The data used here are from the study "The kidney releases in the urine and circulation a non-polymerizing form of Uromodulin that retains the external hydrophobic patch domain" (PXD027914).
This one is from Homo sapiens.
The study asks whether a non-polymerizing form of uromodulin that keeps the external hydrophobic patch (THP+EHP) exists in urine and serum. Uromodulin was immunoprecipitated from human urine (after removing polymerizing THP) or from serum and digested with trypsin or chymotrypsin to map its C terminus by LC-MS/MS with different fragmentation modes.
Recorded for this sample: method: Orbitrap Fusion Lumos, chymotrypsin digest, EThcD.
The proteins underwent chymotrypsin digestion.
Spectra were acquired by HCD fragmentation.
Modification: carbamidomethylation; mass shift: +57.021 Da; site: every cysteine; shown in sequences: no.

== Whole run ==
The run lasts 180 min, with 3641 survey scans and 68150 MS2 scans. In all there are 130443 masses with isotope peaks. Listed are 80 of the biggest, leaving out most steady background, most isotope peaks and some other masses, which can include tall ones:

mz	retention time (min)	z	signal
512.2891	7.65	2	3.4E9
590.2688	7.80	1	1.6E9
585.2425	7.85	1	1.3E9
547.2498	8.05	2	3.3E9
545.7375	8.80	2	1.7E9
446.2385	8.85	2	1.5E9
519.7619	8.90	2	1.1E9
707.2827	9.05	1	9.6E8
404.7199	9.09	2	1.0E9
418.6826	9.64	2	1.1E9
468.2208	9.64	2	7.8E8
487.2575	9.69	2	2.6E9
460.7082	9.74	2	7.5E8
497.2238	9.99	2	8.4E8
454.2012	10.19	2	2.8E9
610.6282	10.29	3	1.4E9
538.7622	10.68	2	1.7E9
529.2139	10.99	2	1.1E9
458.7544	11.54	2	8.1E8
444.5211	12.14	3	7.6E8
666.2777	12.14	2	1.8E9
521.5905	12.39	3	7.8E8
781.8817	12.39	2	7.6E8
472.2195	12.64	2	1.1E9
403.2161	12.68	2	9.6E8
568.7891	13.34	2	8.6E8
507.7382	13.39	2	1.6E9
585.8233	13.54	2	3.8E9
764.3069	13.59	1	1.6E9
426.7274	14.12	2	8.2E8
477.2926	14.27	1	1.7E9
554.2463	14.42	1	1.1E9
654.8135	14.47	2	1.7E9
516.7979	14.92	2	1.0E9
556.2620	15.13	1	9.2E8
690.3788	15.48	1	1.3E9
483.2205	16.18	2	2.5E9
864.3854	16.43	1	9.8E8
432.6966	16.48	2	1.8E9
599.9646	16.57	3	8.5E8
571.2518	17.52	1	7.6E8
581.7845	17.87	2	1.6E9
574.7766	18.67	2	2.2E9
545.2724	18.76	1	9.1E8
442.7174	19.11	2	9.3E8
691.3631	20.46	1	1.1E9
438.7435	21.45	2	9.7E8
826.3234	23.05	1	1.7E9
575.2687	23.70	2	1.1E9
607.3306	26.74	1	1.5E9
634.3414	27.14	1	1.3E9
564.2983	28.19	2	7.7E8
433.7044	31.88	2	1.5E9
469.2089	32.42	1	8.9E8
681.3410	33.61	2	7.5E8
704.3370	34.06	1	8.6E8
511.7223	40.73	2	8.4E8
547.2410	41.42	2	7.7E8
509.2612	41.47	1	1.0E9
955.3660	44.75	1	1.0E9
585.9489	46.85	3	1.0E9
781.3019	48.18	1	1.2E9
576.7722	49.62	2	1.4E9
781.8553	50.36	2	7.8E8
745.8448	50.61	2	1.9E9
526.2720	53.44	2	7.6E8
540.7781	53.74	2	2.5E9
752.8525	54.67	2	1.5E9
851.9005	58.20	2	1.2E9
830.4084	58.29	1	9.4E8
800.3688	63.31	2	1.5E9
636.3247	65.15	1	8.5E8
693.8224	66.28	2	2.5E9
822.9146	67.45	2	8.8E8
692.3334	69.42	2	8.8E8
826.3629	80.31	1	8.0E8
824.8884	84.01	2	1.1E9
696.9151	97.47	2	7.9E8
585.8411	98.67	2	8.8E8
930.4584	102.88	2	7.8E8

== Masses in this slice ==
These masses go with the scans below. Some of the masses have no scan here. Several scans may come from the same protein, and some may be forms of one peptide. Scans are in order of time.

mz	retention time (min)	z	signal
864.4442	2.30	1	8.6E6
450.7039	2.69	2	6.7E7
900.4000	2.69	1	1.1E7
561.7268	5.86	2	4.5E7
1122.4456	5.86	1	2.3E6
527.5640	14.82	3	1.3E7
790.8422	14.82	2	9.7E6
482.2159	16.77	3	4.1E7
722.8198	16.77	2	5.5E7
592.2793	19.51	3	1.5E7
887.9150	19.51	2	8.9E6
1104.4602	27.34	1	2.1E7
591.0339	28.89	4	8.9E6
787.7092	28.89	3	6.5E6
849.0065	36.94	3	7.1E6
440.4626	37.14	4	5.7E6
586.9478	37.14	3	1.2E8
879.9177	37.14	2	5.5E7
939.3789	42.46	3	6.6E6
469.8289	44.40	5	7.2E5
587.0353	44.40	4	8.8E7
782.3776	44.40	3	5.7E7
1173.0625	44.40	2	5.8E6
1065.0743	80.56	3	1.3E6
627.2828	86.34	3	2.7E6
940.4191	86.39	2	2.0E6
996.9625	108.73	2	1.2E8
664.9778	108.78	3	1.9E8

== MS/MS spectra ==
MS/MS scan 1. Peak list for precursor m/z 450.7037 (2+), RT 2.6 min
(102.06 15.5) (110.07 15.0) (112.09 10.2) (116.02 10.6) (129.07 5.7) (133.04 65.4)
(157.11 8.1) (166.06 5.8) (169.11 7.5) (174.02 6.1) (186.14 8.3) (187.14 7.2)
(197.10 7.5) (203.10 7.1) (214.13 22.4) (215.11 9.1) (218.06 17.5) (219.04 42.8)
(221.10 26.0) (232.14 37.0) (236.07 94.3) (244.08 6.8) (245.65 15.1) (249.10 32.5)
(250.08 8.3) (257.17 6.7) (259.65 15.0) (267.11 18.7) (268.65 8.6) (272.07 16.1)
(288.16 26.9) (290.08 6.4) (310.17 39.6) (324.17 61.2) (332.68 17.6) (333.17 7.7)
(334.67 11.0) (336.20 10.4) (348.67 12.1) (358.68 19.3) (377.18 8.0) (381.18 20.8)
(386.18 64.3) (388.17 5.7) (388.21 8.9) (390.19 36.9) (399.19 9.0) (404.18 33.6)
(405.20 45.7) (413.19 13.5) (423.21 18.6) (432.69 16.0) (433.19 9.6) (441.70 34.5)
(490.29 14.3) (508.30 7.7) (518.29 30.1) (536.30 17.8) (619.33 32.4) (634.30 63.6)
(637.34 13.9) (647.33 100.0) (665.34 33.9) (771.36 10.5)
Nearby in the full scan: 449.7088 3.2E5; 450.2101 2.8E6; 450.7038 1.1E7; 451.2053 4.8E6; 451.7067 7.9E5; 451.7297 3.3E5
Putative peptide: EHRLECG
Match confidence: confident
Other candidates: n/a
Source protein: Uromodulin (UMOD, P07911)
Fragment matches: y2 236.07; y5 634.30; y6 771.36; y6++ 386.18; b2 267.11; b3 423.21; b4 536.30; b4++ 268.65; b5 665.34; b5++ 333.17; b6++ 413.19; y2-H2O 218.06; y6-H2O++ 377.18; b2-H2O 249.10; b3-H2O 405.20; b4-H2O 518.29; b4-H2O++ 259.65; b5-H2O 647.33; b5-H2O++ 324.17; b6-H2O++ 404.18; a1 102.06; a4 508.30; a5 637.34; p-H2O++ 441.70; internal-EC-H2O 272.07; internal-EC 290.08; imm H 110.07; imm R-NH3 112.09; imm C(cam) 133.04

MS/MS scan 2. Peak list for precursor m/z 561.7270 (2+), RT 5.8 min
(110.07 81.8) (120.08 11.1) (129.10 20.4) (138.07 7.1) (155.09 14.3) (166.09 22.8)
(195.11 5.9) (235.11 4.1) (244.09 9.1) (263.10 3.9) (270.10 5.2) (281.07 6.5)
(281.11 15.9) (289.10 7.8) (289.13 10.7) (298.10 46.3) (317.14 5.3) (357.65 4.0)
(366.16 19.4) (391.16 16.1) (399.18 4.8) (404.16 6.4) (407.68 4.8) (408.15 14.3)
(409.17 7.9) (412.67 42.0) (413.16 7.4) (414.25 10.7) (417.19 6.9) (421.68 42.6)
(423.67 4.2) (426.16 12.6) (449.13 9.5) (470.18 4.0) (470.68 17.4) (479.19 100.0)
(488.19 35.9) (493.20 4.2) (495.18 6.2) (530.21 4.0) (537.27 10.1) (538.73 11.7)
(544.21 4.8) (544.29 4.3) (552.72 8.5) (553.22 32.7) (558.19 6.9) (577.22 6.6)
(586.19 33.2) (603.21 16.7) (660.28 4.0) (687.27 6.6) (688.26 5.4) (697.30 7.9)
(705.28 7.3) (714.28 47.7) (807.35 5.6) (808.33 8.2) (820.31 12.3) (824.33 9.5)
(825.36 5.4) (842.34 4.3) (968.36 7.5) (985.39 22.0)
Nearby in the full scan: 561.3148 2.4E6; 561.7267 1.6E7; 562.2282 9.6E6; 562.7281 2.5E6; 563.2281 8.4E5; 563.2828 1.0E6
Putative peptide: HCQCKQDF
Match confidence: confident
Other candidates: n/a
Source protein: Uromodulin (UMOD, P07911)
Fragment matches: y1 166.09; y2 281.11; y3 409.17; y4 537.27; y5 697.30; y6 825.36; y7 985.39; y7++ 493.20; b2 298.10; b3 426.16; b4 586.19; b5 714.28; b5++ 357.65; b6 842.34; b6++ 421.68; b7++ 479.19; y2-H2O 263.10; y3-H2O 391.16; y6-H2O 807.35; y6-NH3 808.33; y7-NH3 968.36; b3-H2O 408.15; b6-H2O 824.33; b6-H2O++ 412.67; b6-NH3++ 413.16; b7-H2O++ 470.18; b7-NH3++ 470.68; a2 270.10; a4 558.19; p-H2O++ 552.72; p-NH3++ 553.22; internal-QD 244.09; internal-CQ 289.10; internal-CK 289.13; internal-QCK 417.19; internal-CQC 449.13; internal-CQCK 577.22; imm H 110.07; imm F 120.08

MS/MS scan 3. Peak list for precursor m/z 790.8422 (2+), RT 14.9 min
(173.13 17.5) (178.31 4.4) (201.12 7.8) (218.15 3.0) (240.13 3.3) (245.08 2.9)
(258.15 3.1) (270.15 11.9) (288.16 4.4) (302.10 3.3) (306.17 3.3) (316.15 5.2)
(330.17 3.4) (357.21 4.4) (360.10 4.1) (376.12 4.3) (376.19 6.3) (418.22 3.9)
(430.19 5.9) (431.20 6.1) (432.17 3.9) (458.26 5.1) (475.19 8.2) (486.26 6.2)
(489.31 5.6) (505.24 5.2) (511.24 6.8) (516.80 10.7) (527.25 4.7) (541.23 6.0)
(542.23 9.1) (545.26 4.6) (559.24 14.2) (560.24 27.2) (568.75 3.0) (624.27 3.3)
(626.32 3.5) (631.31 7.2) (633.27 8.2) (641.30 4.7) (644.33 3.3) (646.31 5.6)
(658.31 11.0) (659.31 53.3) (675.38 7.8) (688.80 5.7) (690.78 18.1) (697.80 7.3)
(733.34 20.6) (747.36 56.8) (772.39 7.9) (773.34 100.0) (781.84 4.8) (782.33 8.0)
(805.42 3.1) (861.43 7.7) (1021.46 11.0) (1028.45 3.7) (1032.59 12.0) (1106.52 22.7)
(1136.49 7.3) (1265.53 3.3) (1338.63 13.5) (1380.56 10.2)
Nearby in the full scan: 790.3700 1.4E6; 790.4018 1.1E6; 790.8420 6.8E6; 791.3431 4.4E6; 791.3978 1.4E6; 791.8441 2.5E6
Putative peptide: SIDEDCKSNNGRW
Match confidence: confident
Other candidates: n/a
Source protein: Uromodulin (UMOD, P07911)
Fragment matches: y3 418.22; y5 646.31; y6 733.34; y7 861.43; y8 1021.46; y8++ 511.24; y9 1136.49; y9++ 568.75; y10 1265.53; y10++ 633.27; y11 1380.56; y11++ 690.78; b2 201.12; b3 316.15; b12++ 688.80; y9-NH3++ 560.24; y10-H2O++ 624.27; a2 173.13; a3 288.16; p-H2O++ 781.84; p-NH3++ 782.33; internal-DED 360.10

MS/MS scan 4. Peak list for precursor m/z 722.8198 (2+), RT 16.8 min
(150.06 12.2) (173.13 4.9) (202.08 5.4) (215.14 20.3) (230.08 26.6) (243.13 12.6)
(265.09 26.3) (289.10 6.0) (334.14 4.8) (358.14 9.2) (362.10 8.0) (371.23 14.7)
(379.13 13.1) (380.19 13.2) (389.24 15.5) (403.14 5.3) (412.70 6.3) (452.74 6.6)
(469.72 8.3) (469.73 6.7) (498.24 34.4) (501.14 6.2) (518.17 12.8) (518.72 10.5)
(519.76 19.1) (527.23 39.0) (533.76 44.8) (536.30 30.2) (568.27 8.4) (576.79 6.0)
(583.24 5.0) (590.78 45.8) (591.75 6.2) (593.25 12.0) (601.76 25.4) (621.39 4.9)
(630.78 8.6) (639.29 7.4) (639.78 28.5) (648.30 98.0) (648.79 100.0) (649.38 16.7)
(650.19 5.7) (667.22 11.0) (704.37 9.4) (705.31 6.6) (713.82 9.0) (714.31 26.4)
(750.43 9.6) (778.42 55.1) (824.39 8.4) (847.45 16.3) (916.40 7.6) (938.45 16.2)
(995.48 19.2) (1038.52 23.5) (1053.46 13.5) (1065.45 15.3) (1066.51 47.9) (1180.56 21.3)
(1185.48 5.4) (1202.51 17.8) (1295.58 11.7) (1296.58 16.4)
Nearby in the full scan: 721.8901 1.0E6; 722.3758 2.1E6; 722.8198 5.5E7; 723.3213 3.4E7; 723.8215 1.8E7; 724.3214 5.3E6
Putative peptide: LEHRLECGANDM
Match confidence: confident
Other candidates: n/a
Source protein: Uromodulin (UMOD, P07911)
Fragment matches: y1 150.06; y2 265.09; y3 379.13; y6 667.22; y9 1065.45; y10 1202.51; y10++ 601.76; b2 243.13; b3 380.19; b4 536.30; b5 649.38; b6 778.42; b7 938.45; b7++ 469.73; b8 995.48; b8++ 498.24; b9 1066.51; b9++ 533.76; b10 1180.56; b10++ 590.78; b11 1295.58; b11++ 648.30; y3-NH3 362.10; y6-NH3 650.19; y10-NH3 1185.48; y10-NH3++ 593.25; b11-H2O++ 639.29; b11-NH3++ 639.78; a2 215.14; a5 621.39; a6 750.43; a9 1038.52; p-H2O++ 713.82; p-NH3++ 714.31; internal-ND-CO 202.08; internal-ND 230.08; internal-CGA 289.10; internal-GAND 358.14; internal-CGAN 403.14; b11++ isotope 648.79

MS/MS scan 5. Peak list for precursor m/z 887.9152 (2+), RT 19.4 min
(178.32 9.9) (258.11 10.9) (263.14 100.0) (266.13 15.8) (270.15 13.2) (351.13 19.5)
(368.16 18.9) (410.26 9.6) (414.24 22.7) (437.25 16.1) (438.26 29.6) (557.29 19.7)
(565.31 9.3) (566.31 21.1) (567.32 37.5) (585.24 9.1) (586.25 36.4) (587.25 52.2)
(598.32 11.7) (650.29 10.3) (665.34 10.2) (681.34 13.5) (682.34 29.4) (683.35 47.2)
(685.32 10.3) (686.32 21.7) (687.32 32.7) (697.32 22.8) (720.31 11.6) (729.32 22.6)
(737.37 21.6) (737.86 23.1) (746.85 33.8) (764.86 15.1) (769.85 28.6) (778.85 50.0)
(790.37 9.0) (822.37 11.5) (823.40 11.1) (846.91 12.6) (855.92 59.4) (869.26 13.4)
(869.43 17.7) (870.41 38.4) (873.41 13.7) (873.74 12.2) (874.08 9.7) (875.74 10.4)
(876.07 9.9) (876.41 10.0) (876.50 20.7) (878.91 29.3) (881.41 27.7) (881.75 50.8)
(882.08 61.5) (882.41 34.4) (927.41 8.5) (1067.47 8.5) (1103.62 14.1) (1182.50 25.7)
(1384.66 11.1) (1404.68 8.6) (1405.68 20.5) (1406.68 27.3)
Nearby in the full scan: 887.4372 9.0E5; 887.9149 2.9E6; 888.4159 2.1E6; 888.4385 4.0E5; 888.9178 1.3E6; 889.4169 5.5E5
Putative peptide: EHRLECGANDM[Oxidation]KVSL
Match confidence: confident
Other candidates: n/a
Source protein: Uromodulin (UMOD, P07911)
Fragment matches: y14++ 823.40; b5 665.34; b9 1067.47; b10 1182.50; b12++ 729.32; b13++ 778.85; b14++ 822.37; b12-H2O++ 720.31; b13-H2O++ 769.85; p-CH4SO++ 855.92; p-H2O++ 878.91

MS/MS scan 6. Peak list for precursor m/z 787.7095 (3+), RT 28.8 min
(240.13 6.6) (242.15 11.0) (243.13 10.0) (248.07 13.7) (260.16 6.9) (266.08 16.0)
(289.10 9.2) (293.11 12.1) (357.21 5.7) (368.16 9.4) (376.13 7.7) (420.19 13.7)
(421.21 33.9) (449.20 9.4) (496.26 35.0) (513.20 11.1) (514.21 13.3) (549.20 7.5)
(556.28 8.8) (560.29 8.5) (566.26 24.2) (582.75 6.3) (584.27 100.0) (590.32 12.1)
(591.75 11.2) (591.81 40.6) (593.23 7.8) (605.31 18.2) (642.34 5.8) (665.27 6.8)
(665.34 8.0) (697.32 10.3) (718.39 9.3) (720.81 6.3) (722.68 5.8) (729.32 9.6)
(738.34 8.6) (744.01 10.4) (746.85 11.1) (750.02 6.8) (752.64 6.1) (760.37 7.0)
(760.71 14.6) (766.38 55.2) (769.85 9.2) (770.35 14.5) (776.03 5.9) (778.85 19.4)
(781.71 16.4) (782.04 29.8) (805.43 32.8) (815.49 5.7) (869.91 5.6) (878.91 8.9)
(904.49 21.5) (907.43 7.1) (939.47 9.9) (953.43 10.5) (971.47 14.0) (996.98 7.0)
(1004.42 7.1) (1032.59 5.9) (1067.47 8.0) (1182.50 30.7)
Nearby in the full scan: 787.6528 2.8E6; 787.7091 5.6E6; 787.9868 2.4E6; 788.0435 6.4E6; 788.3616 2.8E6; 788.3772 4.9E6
Against scan 5, the neutral mass is about 586.29 Da heavier. Recurring here: scan 5's b5, b9, b10, b12++ and b13++.
Putative peptide: EHRLECGANDM[Oxidation]KVSLGKCQL
Match confidence: confident
Other candidates: n/a
Source protein: Uromodulin (UMOD, P07911)
Fragment matches: y2 260.16; y3 420.19; y5 605.31; y6 718.39; y7 805.43; y8 904.49; y9 1032.59; y10++ 590.32; b5 665.34; b8 953.43; b9 1067.47; b10 1182.50; b10++ 591.75; b11++ 665.27; b12++ 729.32; b13++ 778.85; b15++ 878.91; b16++ 907.43; b17++ 971.47; y2-H2O 242.15; y2-NH3 243.13; y14-NH3++ 760.37; b10-H2O++ 582.75; b12-NH3++ 720.81; b13-H2O++ 769.85; b15-H2O++ 869.91; p-CH4SO+++ 766.38; p-H2O+++ 781.71; p-NH3+++ 782.04; internal-CGA 289.10; internal-VSLG 357.21; b13-H2O++ isotope 770.35

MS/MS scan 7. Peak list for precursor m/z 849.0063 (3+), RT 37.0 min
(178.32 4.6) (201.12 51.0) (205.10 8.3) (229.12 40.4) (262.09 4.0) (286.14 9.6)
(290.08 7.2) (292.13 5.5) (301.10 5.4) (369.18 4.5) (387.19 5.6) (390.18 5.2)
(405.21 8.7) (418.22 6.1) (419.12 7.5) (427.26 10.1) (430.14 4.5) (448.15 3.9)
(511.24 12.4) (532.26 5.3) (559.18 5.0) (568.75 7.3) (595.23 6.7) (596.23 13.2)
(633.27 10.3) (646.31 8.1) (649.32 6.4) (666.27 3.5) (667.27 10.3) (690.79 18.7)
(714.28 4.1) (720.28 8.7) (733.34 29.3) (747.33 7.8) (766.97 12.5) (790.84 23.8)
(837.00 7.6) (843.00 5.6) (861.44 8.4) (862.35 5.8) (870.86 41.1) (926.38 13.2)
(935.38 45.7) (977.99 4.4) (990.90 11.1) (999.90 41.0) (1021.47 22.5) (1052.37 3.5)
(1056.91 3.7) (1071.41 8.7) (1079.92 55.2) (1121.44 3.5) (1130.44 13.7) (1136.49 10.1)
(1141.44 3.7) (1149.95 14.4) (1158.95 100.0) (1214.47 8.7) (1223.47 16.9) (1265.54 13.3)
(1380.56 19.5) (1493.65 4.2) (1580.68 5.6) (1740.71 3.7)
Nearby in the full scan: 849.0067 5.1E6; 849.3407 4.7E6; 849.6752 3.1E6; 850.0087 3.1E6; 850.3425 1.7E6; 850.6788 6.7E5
Compared with scan 3, the neutral mass is about 964.33 Da heavier. The peaks in common include scan 3's y8, y8++, y9, y9++, y10, y10++, y11 and y11++.
Putative peptide: VEGTCEECSIDEDCKSNNGRW
Match confidence: confident
Other candidates: n/a
Source protein: Uromodulin (UMOD, P07911)
Fragment matches: y1 205.10; y3 418.22; y4 532.26; y5 646.31; y6 733.34; y7 861.44; y8 1021.47; y8++ 511.24; y9 1136.49; y9++ 568.75; y10 1265.54; y10++ 633.27; y11 1380.56; y11++ 690.79; y12 1493.65; y12++ 747.33; y13 1580.68; y13++ 790.84; y14 1740.71; y14++ 870.86; y15++ 935.38; y16++ 999.90; y17++ 1079.92; y18++ 1130.44; y19++ 1158.95; y20++ 1223.47; b2 229.12; b3 286.14; b4 387.19; b9 1052.37; y14-NH3++ 862.35; y15-H2O++ 926.38; y16-H2O++ 990.90; y17-NH3++ 1071.41; y18-H2O++ 1121.44; y19-H2O++ 1149.95; y20-H2O++ 1214.47; b4-H2O 369.18; a2 201.12; p-H2O+++ 843.00; internal-TC 262.09; internal-CE 290.08; internal-CEE 419.12; internal-EGTC 448.15

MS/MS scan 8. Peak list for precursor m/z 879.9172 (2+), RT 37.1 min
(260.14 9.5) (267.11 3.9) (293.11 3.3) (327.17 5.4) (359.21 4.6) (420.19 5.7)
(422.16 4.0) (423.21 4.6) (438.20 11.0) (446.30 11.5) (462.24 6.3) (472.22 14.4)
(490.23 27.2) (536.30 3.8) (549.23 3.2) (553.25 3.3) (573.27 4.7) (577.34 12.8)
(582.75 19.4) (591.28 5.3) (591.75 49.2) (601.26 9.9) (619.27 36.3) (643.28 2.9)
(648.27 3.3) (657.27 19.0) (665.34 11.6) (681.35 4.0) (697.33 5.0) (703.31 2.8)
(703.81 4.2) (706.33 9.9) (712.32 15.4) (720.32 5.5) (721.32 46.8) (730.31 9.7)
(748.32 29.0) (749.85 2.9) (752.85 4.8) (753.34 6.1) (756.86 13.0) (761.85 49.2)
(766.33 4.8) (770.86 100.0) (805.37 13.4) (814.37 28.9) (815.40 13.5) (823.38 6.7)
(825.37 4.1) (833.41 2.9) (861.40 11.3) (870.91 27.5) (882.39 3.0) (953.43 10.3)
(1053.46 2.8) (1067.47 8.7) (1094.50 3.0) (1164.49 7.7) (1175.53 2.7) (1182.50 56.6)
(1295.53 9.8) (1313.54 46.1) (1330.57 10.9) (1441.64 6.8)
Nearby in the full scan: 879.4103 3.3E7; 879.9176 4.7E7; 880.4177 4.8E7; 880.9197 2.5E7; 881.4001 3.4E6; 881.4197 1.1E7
Compared with scan 5, this peptide measures about 16.00 Da lighter. Shared peaks include that scan's b5, b9 and b10. Shifted by that mass, divided by the ion's charge: scan 5's b12++ to 721.32, b13++ to 770.86, b14++ to 814.37, y14++ to 815.40.
Putative peptide: EHRLECGANDMKVSL
Match confidence: confident
Other candidates: n/a
Source protein: Uromodulin (UMOD, P07911)
Fragment matches: y4 446.30; y5 577.34; y10 1094.50; y14++ 815.40; b2 267.11; b3 423.21; b4 536.30; b5 665.34; b6 825.37; b7 882.39; b8 953.43; b9 1067.47; b10 1182.50; b10++ 591.75; b11 1313.54; b11++ 657.27; b12 1441.64; b12++ 721.32; b13++ 770.86; b14++ 814.37; b10-H2O 1164.49; b10-H2O++ 582.75; b11-H2O 1295.53; b11-H2O++ 648.27; b12-H2O++ 712.32; b13-H2O++ 761.85; b14-H2O++ 805.37; p-H2O++ 870.91; internal-MK 260.14; internal-MKV 359.21

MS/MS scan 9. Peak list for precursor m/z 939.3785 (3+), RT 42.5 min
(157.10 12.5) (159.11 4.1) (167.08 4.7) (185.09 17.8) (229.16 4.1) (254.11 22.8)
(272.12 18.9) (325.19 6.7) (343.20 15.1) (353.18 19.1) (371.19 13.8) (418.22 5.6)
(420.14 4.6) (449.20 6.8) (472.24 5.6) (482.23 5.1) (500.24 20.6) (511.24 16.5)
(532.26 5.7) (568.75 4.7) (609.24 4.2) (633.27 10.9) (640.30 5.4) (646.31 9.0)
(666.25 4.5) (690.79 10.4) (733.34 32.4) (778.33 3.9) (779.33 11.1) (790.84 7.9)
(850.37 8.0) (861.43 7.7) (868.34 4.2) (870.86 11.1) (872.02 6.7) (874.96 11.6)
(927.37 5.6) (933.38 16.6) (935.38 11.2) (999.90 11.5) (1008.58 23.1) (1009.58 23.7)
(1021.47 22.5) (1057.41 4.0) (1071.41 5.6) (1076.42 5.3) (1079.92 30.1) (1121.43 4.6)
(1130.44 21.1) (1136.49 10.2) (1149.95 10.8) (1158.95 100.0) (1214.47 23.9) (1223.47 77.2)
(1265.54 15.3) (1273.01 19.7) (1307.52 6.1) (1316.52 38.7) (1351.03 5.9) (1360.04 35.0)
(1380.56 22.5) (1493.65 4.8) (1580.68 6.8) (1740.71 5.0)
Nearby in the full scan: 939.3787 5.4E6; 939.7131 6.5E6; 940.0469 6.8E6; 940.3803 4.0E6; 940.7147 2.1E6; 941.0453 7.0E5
Compared with scan 7, this peptide measures about 271.12 Da heavier. Shared peaks include that scan's y14, y14++, y15++, y16++, y17++, y18++, y19++ and y20++. Shifted by that mass: that scan's b2 to 500.24 (b5 here).
Putative peptide: PSSVEGTCEECSIDEDCKSNNGRW
Match confidence: confident
Other candidates: n/a
Source protein: Uromodulin (UMOD, P07911)
Fragment matches: y3 418.22; y4 532.26; y5 646.31; y6 733.34; y7 861.43; y8 1021.47; y8++ 511.24; y9 1136.49; y9++ 568.75; y10 1265.54; y10++ 633.27; y11 1380.56; y11++ 690.79; y12 1493.65; y13 1580.68; y13++ 790.84; y14 1740.71; y14++ 870.86; y15++ 935.38; y16++ 999.90; y17++ 1079.92; y18++ 1130.44; y19++ 1158.95; y20++ 1223.47; y21++ 1273.01; y22++ 1316.52; y23++ 1360.04; b2 185.09; b3 272.12; b4 371.19; b5 500.24; b10 1076.42; y17-NH3++ 1071.41; y18-H2O++ 1121.43; y19-H2O++ 1149.95; y20-H2O++ 1214.47; y22-H2O++ 1307.52; y23-H2O++ 1351.03; b2-H2O 167.08; b3-H2O 254.11; b4-H2O 353.18; b5-H2O 482.23; b7-H2O 640.30; a2 157.10; a4 343.20; a5 472.24; p-H2O+++ 933.38

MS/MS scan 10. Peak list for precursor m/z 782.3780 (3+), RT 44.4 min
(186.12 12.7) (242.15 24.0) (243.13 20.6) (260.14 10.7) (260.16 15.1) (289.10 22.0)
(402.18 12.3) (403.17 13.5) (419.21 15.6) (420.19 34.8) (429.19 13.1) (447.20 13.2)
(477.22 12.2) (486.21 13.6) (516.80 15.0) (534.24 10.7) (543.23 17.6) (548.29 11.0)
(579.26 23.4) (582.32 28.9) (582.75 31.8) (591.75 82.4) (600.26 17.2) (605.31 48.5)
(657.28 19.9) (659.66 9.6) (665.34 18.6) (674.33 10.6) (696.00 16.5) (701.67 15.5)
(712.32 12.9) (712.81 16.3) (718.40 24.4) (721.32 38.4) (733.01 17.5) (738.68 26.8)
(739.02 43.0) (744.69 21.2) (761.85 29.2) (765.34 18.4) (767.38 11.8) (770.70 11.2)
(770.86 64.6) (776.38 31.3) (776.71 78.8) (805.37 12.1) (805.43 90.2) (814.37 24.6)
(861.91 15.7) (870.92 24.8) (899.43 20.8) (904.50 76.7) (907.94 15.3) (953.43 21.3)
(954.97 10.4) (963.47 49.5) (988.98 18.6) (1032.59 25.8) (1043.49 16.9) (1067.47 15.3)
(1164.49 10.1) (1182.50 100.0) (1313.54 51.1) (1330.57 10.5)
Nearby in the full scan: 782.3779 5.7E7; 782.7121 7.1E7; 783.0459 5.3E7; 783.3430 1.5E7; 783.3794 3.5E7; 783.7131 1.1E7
Compared with scan 6, this peptide measures about 15.99 Da lighter. Shared peaks include scan 6's b10++, y2, y3, y5, y6, y7, y8 and y9. Shifted by that mass, divided by the ion's charge: scan 6's b11++ to 657.28, b12++ to 721.32, b13++ to 770.86, b15++ to 870.92, b16++ to 899.43.
Putative peptide: EHRLECGANDMKVSLGKCQL
Match confidence: confident
Other candidates: n/a
Source protein: Uromodulin (UMOD, P07911)
Fragment matches: y2 260.16; y3 420.19; y4 548.29; y5 605.31; y6 718.40; y7 805.43; y8 904.50; y9 1032.59; y9++ 516.80; y10++ 582.32; b5 665.34; b8 953.43; b8++ 477.22; b9 1067.47; b9++ 534.24; b10 1182.50; b10++ 591.75; b11 1313.54; b11++ 657.28; b12++ 721.32; b13++ 770.86; b14++ 814.37; b15++ 870.92; b16++ 899.43; b17++ 963.47; b18++ 1043.49; y2-H2O 242.15; y2-NH3 243.13; y3-H2O 402.18; y3-NH3 403.17; b10-H2O 1164.49; b10-H2O++ 582.75; b12-H2O++ 712.32; b12-NH3++ 712.81; b13-H2O++ 761.85; b14-H2O++ 805.37; b15-H2O++ 861.91; b17-NH3++ 954.97; p-H2O+++ 776.38; p-NH3+++ 776.71; internal-GK 186.12; internal-MK 260.14; internal-CQ 289.10

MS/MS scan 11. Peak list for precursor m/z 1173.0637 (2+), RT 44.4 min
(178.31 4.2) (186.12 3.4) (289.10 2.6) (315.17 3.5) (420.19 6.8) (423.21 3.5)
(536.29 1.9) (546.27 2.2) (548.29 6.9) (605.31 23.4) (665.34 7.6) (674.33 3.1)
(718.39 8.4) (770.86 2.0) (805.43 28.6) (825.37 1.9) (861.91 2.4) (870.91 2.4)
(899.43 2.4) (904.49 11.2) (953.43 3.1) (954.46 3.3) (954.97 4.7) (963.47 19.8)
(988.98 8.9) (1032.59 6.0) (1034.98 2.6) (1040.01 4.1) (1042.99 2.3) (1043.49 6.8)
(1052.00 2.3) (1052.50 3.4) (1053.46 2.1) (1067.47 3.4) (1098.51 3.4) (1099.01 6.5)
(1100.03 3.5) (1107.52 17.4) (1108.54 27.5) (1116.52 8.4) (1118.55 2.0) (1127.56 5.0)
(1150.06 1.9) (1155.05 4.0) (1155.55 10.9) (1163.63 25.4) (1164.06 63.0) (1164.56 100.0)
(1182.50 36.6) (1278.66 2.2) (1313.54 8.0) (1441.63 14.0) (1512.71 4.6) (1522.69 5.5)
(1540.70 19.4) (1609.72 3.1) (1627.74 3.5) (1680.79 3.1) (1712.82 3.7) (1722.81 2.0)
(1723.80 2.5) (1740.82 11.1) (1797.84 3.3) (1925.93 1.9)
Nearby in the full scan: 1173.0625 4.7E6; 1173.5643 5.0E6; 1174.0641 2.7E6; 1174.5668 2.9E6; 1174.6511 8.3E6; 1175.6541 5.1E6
Same neutral mass as scan 10, at another charge and at about the same time. The peaks in common include scan 10's b18++, y3, y4, y5, y6, y7, y8 and y9.
Putative peptide: EHRLECGANDMKVSLGKCQL
Match confidence: confident
Other candidates: n/a
Source protein: Uromodulin (UMOD, P07911)
Fragment matches: y3 420.19; y4 548.29; y5 605.31; y6 718.39; y7 805.43; y8 904.49; y9 1032.59; y10 1163.63; y11 1278.66; y15 1680.79; y18++ 1040.01; y19++ 1108.54; b3 423.21; b4 536.29; b5 665.34; b6 825.37; b8 953.43; b9 1067.47; b10 1182.50; b11 1313.54; b12 1441.63; b13 1540.70; b13++ 770.86; b14 1627.74; b15 1740.82; b15++ 870.91; b16 1797.84; b16++ 899.43; b17 1925.93; b17++ 963.47; b18++ 1043.49; b19++ 1107.52; y19-NH3++ 1100.03; b13-H2O 1522.69; b14-H2O 1609.72; b15-H2O 1722.81; b15-NH3 1723.80; b15-H2O++ 861.91; b17-H2O++ 954.46; b17-NH3++ 954.97; b18-NH3++ 1034.98; b19-H2O++ 1098.51; b19-NH3++ 1099.01; a13 1512.71; a15 1712.82; p-H2O++ 1164.06; p-NH3++ 1164.56; internal-GK 186.12; internal-CQ 289.10

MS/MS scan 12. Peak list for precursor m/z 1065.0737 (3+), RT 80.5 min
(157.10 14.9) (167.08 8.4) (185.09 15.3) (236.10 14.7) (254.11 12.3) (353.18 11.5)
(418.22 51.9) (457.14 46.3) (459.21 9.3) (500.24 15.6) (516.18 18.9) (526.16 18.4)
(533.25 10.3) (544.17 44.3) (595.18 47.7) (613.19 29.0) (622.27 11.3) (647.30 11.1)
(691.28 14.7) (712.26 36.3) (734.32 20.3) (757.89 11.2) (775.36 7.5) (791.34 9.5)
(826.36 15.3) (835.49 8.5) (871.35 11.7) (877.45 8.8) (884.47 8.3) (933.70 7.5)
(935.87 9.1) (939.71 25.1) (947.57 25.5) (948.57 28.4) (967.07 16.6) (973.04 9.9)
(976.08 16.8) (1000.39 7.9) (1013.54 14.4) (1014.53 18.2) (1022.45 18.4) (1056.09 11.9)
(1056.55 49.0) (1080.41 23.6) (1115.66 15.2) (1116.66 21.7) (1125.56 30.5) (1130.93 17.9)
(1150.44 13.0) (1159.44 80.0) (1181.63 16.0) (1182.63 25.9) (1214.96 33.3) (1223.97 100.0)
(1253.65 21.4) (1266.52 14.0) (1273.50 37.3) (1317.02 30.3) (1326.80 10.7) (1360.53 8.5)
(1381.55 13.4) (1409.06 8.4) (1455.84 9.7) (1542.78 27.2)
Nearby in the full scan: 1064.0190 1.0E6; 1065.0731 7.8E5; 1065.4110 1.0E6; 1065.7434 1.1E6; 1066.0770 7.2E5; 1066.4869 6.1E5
Putative peptide: CTDPSSVEGTCEECSIDEDCKSNN[Deamidated]GRW
Match confidence: confident
Other candidates: n/a
Source protein: Uromodulin (UMOD, P07911)
Fragment matches: y3 418.22; y4 533.25; y6 734.32; y8 1022.45; y10 1266.52; y11 1381.55; y11++ 691.28; y13++ 791.34; y14++ 871.35; y15++ 935.87; y16++ 1000.39; y17++ 1080.41; y18++ 1130.93; y19++ 1159.44; y20++ 1223.97; y21++ 1273.50; y22++ 1317.02; y23++ 1360.53; y24++ 1409.06; y24+++ 939.71; y19-H2O++ 1150.44; y20-H2O++ 1214.96; internal-PS-CO 157.10; internal-PS-H2O 167.08; internal-PS 185.09; internal-PSSVE 500.24

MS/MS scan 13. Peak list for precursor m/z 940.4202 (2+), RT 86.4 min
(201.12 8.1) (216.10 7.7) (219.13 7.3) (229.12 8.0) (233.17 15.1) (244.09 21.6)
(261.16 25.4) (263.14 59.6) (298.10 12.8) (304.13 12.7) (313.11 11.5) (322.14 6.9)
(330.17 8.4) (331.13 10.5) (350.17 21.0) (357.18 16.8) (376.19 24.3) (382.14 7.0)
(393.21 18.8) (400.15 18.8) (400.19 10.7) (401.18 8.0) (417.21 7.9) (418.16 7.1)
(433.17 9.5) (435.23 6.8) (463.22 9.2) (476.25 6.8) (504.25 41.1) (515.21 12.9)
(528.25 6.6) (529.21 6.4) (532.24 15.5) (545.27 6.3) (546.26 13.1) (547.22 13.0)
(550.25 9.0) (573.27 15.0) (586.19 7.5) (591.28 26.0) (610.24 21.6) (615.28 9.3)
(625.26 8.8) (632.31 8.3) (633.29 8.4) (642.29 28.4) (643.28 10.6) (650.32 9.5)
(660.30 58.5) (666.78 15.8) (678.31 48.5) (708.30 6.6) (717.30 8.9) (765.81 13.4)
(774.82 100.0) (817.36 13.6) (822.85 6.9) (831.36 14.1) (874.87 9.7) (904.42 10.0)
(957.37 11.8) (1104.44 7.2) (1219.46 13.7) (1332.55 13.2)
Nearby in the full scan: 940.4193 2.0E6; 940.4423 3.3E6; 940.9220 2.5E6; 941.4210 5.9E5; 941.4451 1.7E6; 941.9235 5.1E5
Putative peptide: HCQCKQDFN[Deamidated]ITDISL
Match confidence: confident
Other candidates: n/a
Source protein: Uromodulin (UMOD, P07911)
Fragment matches: y2 219.13; b2 298.10; b4 586.19; b7 957.37; b8 1104.44; b9 1219.46; b9++ 610.24; b10 1332.55; b10++ 666.78; b11++ 717.30; b12++ 774.82; b13++ 831.36; b14++ 874.87; y2-H2O 201.12; b11-H2O++ 708.30; b12-H2O++ 765.81; b13-NH3++ 822.85; internal-N[Deamidated]IT 330.17; internal-FN[Deamidated]I 376.19

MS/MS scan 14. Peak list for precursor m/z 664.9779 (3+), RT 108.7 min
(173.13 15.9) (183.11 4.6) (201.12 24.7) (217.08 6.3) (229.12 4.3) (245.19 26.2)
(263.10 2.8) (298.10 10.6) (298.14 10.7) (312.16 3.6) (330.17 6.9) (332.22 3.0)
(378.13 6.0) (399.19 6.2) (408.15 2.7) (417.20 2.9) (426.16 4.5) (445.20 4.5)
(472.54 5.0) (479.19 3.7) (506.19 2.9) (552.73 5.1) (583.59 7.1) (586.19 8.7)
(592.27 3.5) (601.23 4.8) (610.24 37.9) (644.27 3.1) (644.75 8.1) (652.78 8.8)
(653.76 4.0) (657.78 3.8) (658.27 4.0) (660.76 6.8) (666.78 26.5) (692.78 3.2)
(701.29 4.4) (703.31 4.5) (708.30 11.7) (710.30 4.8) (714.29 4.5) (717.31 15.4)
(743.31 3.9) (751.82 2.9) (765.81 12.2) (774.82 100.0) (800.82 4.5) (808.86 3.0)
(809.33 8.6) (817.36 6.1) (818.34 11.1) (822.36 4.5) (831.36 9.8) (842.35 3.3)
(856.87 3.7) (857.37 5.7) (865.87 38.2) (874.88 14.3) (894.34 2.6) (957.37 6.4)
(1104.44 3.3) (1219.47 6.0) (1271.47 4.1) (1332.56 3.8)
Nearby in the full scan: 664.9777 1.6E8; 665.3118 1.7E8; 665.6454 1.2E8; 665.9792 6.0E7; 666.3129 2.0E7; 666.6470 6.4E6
Against scan 13, this peptide measures about 113.09 Da heavier. Shared peaks include that scan's b9, b9++, b10, b10++, b11++, b12++, b13++ and b14++. Moved by the same mass: scan 13's y2 to 332.22 (y3 here).
Putative peptide: HCQCKQDFN[Deamidated]ITDISLL
Match confidence: confident
Other candidates: n/a
Source protein: Uromodulin (UMOD, P07911)
Fragment matches: y2 245.19; y3 332.22; b2 298.10; b3 426.16; b4 586.19; b5 714.29; b6 842.35; b7 957.37; b7++ 479.19; b8 1104.44; b8++ 552.73; b9 1219.47; b9++ 610.24; b10 1332.56; b10++ 666.78; b11++ 717.31; b12++ 774.82; b13++ 831.36; b14++ 874.88; b3-H2O 408.15; b9-H2O++ 601.23; b10-H2O++ 657.78; b10-NH3++ 658.27; b11-H2O++ 708.30; b12-H2O++ 765.81; b13-H2O++ 822.36; b14-H2O++ 865.87; internal-IS-CO 173.13; internal-IS-H2O 183.11; internal-IS 201.12; internal-TD 217.08; internal-N[Deamidated]I 229.12; internal-DF 263.10; internal-N[Deamidated]IT-H2O 312.16; internal-N[Deamidated]IT 330.17; internal-DFN[Deamidated] 378.13; internal-TDIS 417.20; internal-N[Deamidated]ITD 445.20; internal-QDFN[Deamidated] 506.19

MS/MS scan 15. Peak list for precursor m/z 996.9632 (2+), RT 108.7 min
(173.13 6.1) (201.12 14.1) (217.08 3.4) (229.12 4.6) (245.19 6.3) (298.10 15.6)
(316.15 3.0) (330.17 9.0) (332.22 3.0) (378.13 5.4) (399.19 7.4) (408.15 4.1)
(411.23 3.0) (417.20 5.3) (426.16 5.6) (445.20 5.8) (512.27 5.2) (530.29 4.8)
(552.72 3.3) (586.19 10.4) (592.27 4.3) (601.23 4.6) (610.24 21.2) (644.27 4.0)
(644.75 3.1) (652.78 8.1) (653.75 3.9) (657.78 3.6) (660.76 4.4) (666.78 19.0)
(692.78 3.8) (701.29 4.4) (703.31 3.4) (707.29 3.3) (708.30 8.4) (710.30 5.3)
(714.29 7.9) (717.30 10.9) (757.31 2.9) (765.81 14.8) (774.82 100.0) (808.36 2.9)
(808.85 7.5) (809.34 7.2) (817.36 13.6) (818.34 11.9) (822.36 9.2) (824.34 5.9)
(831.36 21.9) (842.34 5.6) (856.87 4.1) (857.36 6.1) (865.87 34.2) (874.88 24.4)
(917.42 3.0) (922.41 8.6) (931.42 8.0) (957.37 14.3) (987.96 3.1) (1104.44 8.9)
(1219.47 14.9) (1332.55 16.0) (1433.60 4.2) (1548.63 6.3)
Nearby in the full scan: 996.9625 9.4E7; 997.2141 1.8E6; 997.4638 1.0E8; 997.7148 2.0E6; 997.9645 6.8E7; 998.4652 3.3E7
Same neutral mass as scan 14, at another charge and at about the same time. Shared peaks include scan 14's b10, b10++, b11++, b12++, b13++, b14++, y2 and y3.
Putative peptide: HCQCKQDFN[Deamidated]ITDISLL
Match confidence: confident
Other candidates: n/a
Source protein: Uromodulin (UMOD, P07911)
Fragment matches: y2 245.19; y3 332.22; b2 298.10; b3 426.16; b4 586.19; b5 714.29; b6 842.34; b7 957.37; b8 1104.44; b8++ 552.72; b9 1219.47; b9++ 610.24; b10 1332.55; b10++ 666.78; b11 1433.60; b11++ 717.30; b12 1548.63; b12++ 774.82; b13++ 831.36; b14++ 874.88; b15++ 931.42; b3-H2O 408.15; b6-H2O 824.34; b9-H2O++ 601.23; b10-H2O++ 657.78; b11-H2O++ 708.30; b12-H2O++ 765.81; b13-H2O++ 822.36; b14-H2O++ 865.87; b15-H2O++ 922.41; p-H2O++ 987.96; internal-IS-CO 173.13; internal-IS 201.12; internal-TD 217.08; internal-N[Deamidated]I 229.12; internal-DIS 316.15; internal-N[Deamidated]IT 330.17; internal-DFN[Deamidated] 378.13; internal-TDIS 417.20; internal-N[Deamidated]ITD 445.20

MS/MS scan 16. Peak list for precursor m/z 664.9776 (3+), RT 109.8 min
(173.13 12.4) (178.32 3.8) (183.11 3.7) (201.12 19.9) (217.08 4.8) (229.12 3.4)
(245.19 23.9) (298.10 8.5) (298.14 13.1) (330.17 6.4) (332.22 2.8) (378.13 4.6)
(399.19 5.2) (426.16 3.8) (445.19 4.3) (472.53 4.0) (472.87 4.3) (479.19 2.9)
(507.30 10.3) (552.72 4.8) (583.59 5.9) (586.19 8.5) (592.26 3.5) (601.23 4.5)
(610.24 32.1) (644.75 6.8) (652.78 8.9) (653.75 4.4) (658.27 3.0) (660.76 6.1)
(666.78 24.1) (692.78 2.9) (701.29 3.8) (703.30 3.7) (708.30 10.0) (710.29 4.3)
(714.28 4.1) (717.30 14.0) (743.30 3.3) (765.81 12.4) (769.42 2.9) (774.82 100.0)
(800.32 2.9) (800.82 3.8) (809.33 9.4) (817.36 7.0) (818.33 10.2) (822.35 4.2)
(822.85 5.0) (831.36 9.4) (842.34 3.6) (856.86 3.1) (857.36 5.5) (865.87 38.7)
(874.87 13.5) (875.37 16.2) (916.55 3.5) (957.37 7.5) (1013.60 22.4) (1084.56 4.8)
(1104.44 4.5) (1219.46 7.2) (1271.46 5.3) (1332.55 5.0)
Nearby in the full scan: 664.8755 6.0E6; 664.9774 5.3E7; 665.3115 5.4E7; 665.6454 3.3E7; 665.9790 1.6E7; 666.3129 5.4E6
The same neutral mass as scan 15, in a different charge state. Recurring here: that scan's b10, b10++, b11++, b12++, b13++, b14++, y2 and y3.
Putative peptide: HCQCKQDFN[Deamidated]ITDISLL
Match confidence: confident
Other candidates: n/a
Source protein: Uromodulin (UMOD, P07911)
Fragment matches: y2 245.19; y3 332.22; b2 298.10; b3 426.16; b4 586.19; b5 714.28; b6 842.34; b7 957.37; b7++ 479.19; b8 1104.44; b8++ 552.72; b9 1219.46; b9++ 610.24; b10 1332.55; b10++ 666.78; b11++ 717.30; b12++ 774.82; b13++ 831.36; b14++ 874.87; b9-H2O++ 601.23; b10-NH3++ 658.27; b11-H2O++ 708.30; b12-H2O++ 765.81; b13-H2O++ 822.35; b13-NH3++ 822.85; b14-H2O++ 865.87; internal-IS-CO 173.13; internal-IS-H2O 183.11; internal-IS 201.12; internal-TD 217.08; internal-N[Deamidated]I 229.12; internal-N[Deamidated]IT 330.17; internal-DFN[Deamidated] 378.13; internal-N[Deamidated]ITD 445.19; b14++ isotope 875.37

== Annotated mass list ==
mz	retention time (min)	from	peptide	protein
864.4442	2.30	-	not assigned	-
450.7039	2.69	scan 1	EHRLECG	UMOD
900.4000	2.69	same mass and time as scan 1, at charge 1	EHRLECG	UMOD
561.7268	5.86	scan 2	HCQCKQDF	UMOD
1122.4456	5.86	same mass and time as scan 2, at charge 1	HCQCKQDF	UMOD
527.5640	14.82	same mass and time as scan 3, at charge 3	SIDEDCKSNNGRW	UMOD
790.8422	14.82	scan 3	SIDEDCKSNNGRW	UMOD
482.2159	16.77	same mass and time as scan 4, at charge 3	LEHRLECGANDM	UMOD
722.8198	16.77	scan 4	LEHRLECGANDM	UMOD
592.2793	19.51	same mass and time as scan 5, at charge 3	EHRLECGANDM[Oxidation]KVSL	UMOD
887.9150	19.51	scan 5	EHRLECGANDM[Oxidation]KVSL	UMOD
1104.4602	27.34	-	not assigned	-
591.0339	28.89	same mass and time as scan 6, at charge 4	EHRLECGANDM[Oxidation]KVSLGKCQL	UMOD
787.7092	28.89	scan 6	EHRLECGANDM[Oxidation]KVSLGKCQL	UMOD
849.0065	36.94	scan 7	VEGTCEECSIDEDCKSNNGRW	UMOD
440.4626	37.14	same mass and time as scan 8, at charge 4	EHRLECGANDMKVSL	UMOD
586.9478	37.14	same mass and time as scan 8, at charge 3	EHRLECGANDMKVSL	UMOD
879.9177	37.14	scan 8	EHRLECGANDMKVSL	UMOD
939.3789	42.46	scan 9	PSSVEGTCEECSIDEDCKSNNGRW	UMOD
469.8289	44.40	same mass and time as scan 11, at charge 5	EHRLECGANDMKVSLGKCQL	UMOD
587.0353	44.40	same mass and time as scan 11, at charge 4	EHRLECGANDMKVSLGKCQL	UMOD
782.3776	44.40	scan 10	EHRLECGANDMKVSLGKCQL	UMOD
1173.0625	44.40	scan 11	EHRLECGANDMKVSLGKCQL	UMOD
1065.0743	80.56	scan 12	CTDPSSVEGTCEECSIDEDCKSNN[Deamidated]GRW	UMOD
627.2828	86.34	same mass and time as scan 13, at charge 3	HCQCKQDFN[Deamidated]ITDISL	UMOD
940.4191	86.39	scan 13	HCQCKQDFN[Deamidated]ITDISL	UMOD
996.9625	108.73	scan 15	HCQCKQDFN[Deamidated]ITDISLL	UMOD
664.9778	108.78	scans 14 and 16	HCQCKQDFN[Deamidated]ITDISLL	UMOD

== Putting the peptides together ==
- Scans 1, 2, 3, 4, 5, 6, 7, 8, 9, 10, 11, 12, 13, 14, 15 and 16: 11 peptides of Uromodulin (UMOD, P07911). These scans cover residues 287-349 of its 640 residues.